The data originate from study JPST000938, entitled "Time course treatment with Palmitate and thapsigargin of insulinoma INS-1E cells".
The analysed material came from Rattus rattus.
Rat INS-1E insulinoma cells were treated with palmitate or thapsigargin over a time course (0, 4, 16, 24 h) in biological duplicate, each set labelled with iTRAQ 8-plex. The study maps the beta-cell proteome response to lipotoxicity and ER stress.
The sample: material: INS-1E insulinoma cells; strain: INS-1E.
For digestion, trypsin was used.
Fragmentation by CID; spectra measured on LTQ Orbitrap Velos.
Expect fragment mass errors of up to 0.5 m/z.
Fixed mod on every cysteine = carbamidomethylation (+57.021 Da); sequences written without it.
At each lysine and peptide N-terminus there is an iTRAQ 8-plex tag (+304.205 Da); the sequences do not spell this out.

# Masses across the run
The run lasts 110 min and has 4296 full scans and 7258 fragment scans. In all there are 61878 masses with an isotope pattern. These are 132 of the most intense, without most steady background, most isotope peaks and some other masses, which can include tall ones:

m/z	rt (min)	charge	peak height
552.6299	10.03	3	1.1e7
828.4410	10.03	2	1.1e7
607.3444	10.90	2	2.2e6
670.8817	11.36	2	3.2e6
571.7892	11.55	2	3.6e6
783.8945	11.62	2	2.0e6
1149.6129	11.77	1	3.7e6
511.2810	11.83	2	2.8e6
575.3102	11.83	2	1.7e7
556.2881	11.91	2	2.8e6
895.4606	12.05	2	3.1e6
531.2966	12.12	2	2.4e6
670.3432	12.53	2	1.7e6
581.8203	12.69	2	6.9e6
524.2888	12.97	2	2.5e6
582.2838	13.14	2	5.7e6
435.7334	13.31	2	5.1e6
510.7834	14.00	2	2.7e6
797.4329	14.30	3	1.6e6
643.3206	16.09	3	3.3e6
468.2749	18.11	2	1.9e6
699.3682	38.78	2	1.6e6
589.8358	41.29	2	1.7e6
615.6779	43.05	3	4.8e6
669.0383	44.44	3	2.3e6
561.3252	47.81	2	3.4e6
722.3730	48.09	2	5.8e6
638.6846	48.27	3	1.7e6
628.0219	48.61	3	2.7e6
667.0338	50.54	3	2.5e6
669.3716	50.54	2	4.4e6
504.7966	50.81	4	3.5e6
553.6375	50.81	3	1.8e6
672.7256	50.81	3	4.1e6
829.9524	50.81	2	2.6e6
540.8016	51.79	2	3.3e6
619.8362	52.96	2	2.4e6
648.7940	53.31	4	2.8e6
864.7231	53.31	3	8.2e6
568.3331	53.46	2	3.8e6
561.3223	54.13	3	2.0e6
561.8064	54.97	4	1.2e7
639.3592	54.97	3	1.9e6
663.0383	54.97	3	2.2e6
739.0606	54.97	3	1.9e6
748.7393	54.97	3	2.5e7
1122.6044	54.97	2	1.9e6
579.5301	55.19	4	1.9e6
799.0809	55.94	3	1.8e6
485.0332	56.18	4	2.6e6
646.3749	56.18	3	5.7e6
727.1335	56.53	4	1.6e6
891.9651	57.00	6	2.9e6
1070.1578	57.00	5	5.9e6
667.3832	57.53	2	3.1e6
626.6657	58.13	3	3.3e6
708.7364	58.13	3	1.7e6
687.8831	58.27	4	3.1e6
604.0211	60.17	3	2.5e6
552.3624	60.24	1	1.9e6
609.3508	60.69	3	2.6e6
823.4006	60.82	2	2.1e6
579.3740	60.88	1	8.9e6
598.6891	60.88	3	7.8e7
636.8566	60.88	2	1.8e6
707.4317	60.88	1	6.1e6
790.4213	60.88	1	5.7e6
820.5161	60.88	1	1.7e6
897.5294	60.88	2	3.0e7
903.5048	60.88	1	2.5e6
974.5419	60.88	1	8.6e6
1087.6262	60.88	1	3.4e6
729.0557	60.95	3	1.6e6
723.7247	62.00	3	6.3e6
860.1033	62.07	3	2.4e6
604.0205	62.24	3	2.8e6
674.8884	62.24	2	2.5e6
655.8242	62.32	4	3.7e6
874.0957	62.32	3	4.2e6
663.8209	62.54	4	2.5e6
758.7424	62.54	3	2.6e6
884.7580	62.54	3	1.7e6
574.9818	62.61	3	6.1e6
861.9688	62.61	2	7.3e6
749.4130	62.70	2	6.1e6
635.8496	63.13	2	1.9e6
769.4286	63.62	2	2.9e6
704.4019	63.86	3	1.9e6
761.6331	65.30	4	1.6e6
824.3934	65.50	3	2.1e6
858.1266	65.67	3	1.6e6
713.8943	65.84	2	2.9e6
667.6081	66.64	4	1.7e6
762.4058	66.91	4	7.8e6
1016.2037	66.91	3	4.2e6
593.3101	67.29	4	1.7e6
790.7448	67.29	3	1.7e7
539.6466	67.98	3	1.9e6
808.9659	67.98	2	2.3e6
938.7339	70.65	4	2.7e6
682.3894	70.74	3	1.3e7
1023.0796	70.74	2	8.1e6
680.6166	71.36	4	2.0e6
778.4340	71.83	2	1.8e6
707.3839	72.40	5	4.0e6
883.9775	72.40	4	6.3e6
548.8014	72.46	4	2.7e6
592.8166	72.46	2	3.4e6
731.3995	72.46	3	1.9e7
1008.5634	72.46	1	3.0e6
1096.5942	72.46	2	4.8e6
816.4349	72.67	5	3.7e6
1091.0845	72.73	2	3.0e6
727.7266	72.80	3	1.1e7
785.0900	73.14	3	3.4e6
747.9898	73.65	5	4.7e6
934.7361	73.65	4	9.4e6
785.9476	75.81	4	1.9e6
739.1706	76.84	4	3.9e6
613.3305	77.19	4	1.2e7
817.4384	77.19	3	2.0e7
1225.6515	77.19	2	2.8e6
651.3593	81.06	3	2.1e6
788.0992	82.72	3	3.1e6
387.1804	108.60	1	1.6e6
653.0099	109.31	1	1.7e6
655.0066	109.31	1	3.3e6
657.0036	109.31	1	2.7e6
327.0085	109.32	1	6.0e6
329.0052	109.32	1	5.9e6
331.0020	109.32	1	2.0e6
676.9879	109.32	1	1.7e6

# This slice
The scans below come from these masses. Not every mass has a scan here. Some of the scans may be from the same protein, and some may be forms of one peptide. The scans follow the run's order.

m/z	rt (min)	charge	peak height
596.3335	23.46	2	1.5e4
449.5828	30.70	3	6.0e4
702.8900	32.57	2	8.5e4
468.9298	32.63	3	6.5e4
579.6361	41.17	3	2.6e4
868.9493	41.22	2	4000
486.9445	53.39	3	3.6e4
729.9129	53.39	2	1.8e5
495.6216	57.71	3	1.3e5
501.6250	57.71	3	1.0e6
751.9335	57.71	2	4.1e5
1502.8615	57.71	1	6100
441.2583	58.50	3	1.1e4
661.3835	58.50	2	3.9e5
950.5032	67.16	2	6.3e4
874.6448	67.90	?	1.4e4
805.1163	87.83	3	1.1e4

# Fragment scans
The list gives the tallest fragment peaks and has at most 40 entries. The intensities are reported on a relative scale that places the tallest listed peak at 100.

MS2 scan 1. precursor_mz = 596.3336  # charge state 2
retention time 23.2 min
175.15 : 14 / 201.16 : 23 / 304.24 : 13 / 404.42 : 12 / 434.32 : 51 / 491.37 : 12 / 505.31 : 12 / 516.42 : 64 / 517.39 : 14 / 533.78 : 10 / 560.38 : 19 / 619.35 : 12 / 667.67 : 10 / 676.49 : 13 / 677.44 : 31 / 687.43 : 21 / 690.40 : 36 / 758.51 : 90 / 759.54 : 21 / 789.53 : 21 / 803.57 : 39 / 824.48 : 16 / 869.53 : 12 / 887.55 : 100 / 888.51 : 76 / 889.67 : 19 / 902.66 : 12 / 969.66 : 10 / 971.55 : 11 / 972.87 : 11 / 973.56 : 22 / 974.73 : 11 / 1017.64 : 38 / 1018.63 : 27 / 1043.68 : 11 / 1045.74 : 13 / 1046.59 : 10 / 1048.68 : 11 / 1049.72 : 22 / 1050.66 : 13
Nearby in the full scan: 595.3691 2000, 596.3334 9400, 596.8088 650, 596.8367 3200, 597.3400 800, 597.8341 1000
Interpretation: EANAIVDR 99%
Ions assigned:
y7: 758.51
b1: 434.32
b5: 803.57
b7: 1017.64
b4: 690.40
b7 isotope: 1018.63
y7 isotope: 759.54
y6: 687.43
y1: 175.15
b2: 505.31
b3: 619.35
b6: 902.66

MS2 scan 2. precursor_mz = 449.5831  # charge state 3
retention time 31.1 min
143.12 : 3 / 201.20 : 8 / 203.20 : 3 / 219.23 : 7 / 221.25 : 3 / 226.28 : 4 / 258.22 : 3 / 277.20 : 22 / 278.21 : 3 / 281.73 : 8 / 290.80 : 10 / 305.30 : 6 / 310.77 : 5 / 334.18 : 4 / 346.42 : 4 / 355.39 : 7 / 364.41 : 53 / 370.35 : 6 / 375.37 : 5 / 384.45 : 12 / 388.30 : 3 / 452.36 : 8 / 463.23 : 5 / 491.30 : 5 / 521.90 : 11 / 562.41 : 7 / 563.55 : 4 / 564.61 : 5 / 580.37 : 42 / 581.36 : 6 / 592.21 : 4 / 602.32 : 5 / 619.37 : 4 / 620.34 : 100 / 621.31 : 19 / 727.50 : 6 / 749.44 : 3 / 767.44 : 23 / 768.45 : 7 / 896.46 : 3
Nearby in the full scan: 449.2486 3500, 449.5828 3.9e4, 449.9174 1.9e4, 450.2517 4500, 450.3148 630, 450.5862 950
Interpretation: M[+15.9949]GAGCVK 40%
Ions assigned:
b3: 580.37
y4: 767.44
y4++: 384.45
b3++: 290.80
b1: 452.36
y4 isotope: 768.45
b3-H2O: 562.41
b3 isotope: 581.36
b2-H2O: 491.30
b4-H2O: 619.37
y1++: 226.28
b3-H2O isotope: 563.55
b6: 896.46

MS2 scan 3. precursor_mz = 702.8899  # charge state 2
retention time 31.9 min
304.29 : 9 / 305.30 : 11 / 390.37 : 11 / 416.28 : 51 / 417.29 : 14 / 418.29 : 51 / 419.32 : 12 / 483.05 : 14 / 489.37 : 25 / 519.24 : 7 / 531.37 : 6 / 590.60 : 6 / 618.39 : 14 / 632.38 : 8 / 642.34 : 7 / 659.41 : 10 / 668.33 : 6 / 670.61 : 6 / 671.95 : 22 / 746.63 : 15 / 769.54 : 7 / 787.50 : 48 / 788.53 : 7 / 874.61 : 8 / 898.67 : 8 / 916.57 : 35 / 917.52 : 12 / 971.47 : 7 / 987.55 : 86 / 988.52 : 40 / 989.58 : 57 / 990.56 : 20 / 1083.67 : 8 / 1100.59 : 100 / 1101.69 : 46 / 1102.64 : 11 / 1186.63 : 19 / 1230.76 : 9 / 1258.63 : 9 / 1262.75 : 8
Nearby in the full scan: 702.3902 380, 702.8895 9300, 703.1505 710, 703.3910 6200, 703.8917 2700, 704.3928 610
Interpretation: LAEQQDLQR 99%
Ions assigned:
y8: 987.55
b6: 989.58
y3: 416.28
b1: 418.29
y6: 787.50
y8 isotope: 988.52
y7: 916.57
b2: 489.37
b6 isotope: 990.56
b4: 746.63
b3: 618.39
y3 isotope: 417.29
y7 isotope: 917.52
b1 isotope: 419.32
a1: 390.37
y5: 659.41
b8: 1230.76
b5: 874.61
y6 isotope: 788.53
y5-NH3: 642.34
y6-H2O: 769.54
b6-H2O: 971.47
a3: 590.60
y4: 531.37

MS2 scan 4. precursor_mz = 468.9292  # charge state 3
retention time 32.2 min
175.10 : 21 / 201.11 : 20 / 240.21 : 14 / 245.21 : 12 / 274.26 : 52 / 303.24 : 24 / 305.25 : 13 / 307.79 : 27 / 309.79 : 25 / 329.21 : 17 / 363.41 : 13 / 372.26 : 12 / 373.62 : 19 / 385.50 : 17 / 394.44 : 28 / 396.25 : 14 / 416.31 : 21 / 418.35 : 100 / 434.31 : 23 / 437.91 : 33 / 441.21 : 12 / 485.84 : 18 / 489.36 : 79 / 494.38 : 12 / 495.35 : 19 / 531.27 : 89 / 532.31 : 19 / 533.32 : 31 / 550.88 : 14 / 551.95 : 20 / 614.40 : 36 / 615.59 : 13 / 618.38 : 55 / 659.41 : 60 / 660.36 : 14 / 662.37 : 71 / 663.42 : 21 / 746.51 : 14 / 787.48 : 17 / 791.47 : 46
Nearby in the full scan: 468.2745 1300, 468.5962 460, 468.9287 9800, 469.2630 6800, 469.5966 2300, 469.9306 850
The same neutral mass as scan 3, at another charge and at about the same time. The peaks in common include scan 3's b1, b2, b3, b4, y3, y4, y5 and y6.
Interpretation: LAEQQDLQR 99%
Ions assigned:
b1: 418.35
y4: 531.27
b2: 489.36
y5: 659.41
b3: 618.38
b5++: 437.91
y6++: 394.44
y2: 303.24
y3: 416.31
y1: 175.10
b7++: 551.95
y4 isotope: 532.31
b6++: 495.35
y6: 787.48
y5 isotope: 660.36
b4: 746.51
y8++: 494.38

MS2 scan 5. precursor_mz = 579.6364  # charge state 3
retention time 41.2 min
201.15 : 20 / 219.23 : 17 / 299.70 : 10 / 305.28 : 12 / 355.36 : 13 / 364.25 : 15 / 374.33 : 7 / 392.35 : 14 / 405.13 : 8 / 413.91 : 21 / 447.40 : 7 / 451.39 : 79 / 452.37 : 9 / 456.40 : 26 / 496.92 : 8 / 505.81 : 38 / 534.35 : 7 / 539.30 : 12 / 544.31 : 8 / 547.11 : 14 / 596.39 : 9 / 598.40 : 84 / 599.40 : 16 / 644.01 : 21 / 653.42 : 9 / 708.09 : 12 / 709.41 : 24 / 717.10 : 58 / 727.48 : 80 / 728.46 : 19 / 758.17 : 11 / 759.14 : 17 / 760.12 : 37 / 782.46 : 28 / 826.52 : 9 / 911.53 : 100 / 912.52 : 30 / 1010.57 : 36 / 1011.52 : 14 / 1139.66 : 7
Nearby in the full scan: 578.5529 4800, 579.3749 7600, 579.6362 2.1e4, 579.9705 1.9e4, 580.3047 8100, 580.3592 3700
Interpretation: SFGGEEVEM[+15.9949]K 99%
Ions assigned:
b6: 911.53
y2: 598.40
y3: 727.48
y1: 451.39
b7++: 505.81
b7: 1010.57
b6 isotope: 912.52
b5: 782.46
b6++: 456.40
y3-H2O: 709.41
b9++: 644.01
y4++: 413.91
y3 isotope: 728.46
y2 isotope: 599.40
y3++ or a1: 364.25
b1: 392.35
b7 isotope: 1011.52
b2: 539.30
y2++: 299.70
y1 isotope: 452.37
y4: 826.52
b3: 596.39
b4: 653.42
b7-H2O++: 496.92
b8: 1139.66
b6-H2O++: 447.40

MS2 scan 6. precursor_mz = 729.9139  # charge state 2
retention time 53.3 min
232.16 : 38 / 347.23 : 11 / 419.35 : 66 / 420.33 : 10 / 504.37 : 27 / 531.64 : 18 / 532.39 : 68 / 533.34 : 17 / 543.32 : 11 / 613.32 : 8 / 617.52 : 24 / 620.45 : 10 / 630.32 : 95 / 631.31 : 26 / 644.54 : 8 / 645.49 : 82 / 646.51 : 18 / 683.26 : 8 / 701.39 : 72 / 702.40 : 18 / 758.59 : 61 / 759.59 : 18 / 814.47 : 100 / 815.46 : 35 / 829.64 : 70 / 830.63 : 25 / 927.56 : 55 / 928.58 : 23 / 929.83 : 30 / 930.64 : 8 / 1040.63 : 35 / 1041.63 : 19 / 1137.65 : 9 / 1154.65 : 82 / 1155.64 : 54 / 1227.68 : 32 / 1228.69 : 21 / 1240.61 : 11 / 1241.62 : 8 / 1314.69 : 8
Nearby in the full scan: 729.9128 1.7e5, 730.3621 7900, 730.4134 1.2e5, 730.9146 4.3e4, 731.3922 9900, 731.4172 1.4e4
Interpretation: NLILAPGEDGR 99%
Ions assigned:
y8: 814.47
y6: 630.32
b3: 645.49
y7: 701.39
b5: 829.64
b2: 532.39
b1: 419.35
b4: 758.59
y9: 927.56
y2: 232.16
y8 isotope: 815.46
y10: 1040.63
b9: 1227.68
a2: 504.37
y6 isotope: 631.31
b5 isotope: 830.63
a3: 617.52
y9 isotope: 928.58
b9 isotope: 1228.69
y10 isotope: 1041.63
b4 isotope: 759.59
y7 isotope: 702.40
b3 isotope: 646.51
y5: 533.34
y3: 347.23
b1 isotope: 420.33
y6-NH3: 613.32
y7-H2O: 683.26

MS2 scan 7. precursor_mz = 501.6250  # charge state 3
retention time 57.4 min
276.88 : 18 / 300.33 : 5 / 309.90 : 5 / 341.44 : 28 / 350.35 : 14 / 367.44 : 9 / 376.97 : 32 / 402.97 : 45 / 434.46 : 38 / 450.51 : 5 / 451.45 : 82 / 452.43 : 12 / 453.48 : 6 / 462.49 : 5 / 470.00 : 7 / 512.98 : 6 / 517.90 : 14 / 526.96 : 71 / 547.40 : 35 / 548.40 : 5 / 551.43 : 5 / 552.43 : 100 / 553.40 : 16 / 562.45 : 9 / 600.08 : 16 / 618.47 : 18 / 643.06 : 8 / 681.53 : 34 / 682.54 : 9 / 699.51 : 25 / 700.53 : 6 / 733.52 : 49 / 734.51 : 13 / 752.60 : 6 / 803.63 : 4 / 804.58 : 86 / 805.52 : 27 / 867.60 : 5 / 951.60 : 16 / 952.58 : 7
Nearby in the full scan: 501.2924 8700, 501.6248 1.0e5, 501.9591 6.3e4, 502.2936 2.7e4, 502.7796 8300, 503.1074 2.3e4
Interpretation: EIADAFTK 99%
Ions assigned:
y2: 552.43
b5: 804.58
y1: 451.45
b7++: 526.96
b4: 733.52
b5++: 402.97
b1 or y5-H2O++: 434.46
b2: 547.40
y3-H2O: 681.53
y4-H2O++: 376.97
b5 isotope: 805.52
y3: 699.51
y2++: 276.88
b3: 618.47
b6: 951.60
y2 isotope: 553.40
y3++: 350.35
b7-H2O++: 517.90
b4 isotope: 734.51
y1 isotope: 452.43
b4++: 367.44
y6-H2O++: 470.00
b6 isotope: 952.58
y4-H2O: 752.60
y3 isotope: 700.53
b2 isotope: 548.40
y5-H2O: 867.60

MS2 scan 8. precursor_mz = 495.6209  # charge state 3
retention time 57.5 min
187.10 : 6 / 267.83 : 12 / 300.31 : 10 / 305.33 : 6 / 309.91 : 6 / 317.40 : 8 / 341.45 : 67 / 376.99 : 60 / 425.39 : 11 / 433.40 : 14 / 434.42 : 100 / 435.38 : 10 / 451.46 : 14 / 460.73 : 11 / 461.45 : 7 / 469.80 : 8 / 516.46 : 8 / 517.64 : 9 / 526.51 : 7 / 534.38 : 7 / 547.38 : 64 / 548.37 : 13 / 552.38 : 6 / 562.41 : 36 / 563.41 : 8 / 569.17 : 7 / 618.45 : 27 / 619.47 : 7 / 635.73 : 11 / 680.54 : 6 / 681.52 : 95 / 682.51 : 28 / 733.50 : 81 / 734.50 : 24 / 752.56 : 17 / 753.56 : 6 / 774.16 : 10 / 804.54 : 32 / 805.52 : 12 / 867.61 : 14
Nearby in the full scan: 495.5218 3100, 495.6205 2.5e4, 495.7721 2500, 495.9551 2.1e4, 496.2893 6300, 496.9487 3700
Compared with scan 7, the neutral mass is about 18.01 Da lighter. Shared peaks include scan 7's b2, b3, b4, b5 and y1. Moved by the same mass, divided by the ion's charge: that scan's y2 to 534.38, y2++ to 267.83, y3 to 681.52, y3++ to 341.45.
Interpretation: EIADAFT[-18.0106]K 90%
Ions assigned:
y5++ or b1: 434.42
y3: 681.52
b4: 733.50
y3++: 341.45
b2: 547.38
y4++: 376.99
b5: 804.54
y3 isotope: 682.51
b3: 618.45
b4 isotope: 734.50
y4: 752.56
y1: 451.46
y5: 867.61
y1-H2O: 433.40
b2 isotope: 548.37
y2++: 267.83
b5 isotope: 805.52
y5-H2O++: 425.39
y6++: 469.80
y2-H2O: 516.46
y2: 534.38
y7++: 526.51
b3 isotope: 619.47
y4 isotope: 753.56
b3++: 309.91

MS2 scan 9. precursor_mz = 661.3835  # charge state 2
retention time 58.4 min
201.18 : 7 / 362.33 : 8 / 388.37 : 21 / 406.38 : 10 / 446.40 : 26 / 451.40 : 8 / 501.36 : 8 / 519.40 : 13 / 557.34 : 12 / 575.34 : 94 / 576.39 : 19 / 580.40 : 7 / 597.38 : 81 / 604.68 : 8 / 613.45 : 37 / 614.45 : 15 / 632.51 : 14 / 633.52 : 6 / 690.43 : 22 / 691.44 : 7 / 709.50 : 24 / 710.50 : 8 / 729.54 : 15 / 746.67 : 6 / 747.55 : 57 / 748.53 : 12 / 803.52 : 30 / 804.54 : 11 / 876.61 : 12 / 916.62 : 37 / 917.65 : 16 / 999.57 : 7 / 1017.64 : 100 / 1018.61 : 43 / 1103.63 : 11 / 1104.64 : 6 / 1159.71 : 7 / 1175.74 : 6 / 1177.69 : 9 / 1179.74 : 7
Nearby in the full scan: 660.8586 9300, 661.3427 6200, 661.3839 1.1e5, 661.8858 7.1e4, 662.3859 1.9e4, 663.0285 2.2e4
Interpretation: TLLDESLAR 99%
Ions assigned:
y5: 575.34
b4: 747.55
y8: 916.62
y7: 803.52
y4: 446.40
y6: 690.43
y5 isotope: 576.39
y8 isotope: 917.65
b4-H2O: 729.54
b3: 632.51
b2: 519.40
y5-H2O: 557.34
b4 isotope: 748.53
b5: 876.61
y7 isotope: 804.54
b1: 406.38
a3: 604.68
b2-H2O: 501.36
y6 isotope: 691.44
b3 isotope: 633.52

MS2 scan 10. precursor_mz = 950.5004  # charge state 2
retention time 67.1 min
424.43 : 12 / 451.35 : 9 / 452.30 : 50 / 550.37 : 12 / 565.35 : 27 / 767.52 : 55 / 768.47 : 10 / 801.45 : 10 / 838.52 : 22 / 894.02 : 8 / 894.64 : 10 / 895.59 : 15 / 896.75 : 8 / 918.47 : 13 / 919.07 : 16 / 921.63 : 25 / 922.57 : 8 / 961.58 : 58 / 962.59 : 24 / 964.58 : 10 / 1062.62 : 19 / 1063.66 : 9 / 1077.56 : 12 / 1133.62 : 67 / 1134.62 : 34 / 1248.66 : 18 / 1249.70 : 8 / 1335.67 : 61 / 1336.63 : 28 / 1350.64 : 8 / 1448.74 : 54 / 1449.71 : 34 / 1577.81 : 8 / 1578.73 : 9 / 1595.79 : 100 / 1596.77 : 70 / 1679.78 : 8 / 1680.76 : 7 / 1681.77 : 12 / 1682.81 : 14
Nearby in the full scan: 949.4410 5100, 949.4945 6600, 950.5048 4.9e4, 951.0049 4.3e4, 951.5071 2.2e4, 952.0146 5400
Interpretation: FISDATPQGEVYLR 90%
Ions assigned:
b12-NH3: 1595.79
b12-NH3 isotope: 1596.77
y10: 1133.62
y12: 1335.67
y8: 961.58
b4: 767.52
y13: 1448.74
b1: 452.30
y10 isotope: 1134.62
y12 isotope: 1336.63
b2: 565.35
b6-H2O: 921.63
y8 isotope: 962.59
b5: 838.52
y9: 1062.62
y11: 1248.66
y4: 550.37
b4 isotope: 768.47
y3: 451.35
y9 isotope: 1063.66
y11 isotope: 1249.70
b6-H2O isotope: 922.57
b10: 1350.64

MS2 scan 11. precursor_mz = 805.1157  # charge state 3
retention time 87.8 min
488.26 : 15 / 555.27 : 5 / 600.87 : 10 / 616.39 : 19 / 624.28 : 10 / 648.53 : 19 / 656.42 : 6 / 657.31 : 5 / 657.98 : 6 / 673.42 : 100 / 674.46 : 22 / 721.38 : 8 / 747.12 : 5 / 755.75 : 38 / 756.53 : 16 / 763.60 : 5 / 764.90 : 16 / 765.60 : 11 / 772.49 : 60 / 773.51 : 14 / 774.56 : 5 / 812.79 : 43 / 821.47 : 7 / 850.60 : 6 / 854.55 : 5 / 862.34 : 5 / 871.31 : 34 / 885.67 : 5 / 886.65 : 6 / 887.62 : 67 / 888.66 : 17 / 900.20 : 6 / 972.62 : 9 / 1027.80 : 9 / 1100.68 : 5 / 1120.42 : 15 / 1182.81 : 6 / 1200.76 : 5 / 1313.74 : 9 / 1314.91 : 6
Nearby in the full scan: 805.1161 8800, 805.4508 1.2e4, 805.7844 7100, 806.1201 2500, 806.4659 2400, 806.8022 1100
Interpretation: LLENIPDTLQSLVGQQNAR 99%
Ions assigned:
y6: 673.42
b5: 887.62
y7: 772.49
b12-H2O++: 812.79
b13++: 871.31
y6 isotope: 674.46
y5: 616.39
b9-H2O++: 648.53
b5 isotope: 888.66
b11++: 764.90
y4: 488.26
b18++: 1120.42
y7 isotope: 773.51
b8++: 600.87
b16++: 1027.80
y9: 972.62
b9: 1313.74
b12++: 821.47
b8-H2O: 1182.81
y6-NH3: 656.42
b4: 774.56
y10: 1100.68
y8: 885.67
b8: 1200.76

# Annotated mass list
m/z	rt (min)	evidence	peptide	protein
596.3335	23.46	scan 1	EANAIVDR	Syne2
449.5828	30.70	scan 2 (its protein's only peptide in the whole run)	M[+15.9949]GAGCVK (only a guess)	Cd82, if the peptide is right (rests on one peptide)
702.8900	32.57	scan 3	LAEQQDLQR	Syne2
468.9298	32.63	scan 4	LAEQQDLQR	Syne2
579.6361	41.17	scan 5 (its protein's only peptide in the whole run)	SFGGEEVEM[+15.9949]K	Rhpn2 (rests on one peptide)
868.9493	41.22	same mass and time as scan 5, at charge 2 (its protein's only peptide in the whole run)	SFGGEEVEM[+15.9949]K	Rhpn2 (rests on one peptide)
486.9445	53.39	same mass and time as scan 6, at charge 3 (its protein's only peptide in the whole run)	NLILAPGEDGR	Nfasc (rests on one peptide)
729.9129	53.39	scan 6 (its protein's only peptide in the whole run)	NLILAPGEDGR	Nfasc (rests on one peptide)
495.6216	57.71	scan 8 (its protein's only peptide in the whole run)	EIADAFT[-18.0106]K	Aldh9a1 (rests on one peptide)
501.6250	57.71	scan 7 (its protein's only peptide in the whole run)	EIADAFTK	Aldh9a1 (rests on one peptide)
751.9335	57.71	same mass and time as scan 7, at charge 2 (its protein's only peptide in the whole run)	EIADAFTK	Aldh9a1 (rests on one peptide)
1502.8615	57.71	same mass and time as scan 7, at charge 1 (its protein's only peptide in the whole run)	EIADAFTK	Aldh9a1 (rests on one peptide)
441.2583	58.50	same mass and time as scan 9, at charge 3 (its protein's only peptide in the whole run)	TLLDESLAR	Ints12 (rests on one peptide)
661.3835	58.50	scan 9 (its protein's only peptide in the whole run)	TLLDESLAR	Ints12 (rests on one peptide)
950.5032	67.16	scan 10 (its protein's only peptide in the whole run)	FISDATPQGEVYLR	Tbc1d7 (rests on one peptide)
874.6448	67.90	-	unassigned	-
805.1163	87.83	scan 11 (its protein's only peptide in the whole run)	LLENIPDTLQSLVGQQNAR	Snx25 (rests on one peptide)

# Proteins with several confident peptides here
- Scans 1, 3 and 4: 2 peptides of Nesprin-2 (Syne2, A0A8I5ZNW6, Rattus norvegicus). These scans cover residues 1624-1631 and 6061-6069 of its 6900 residues.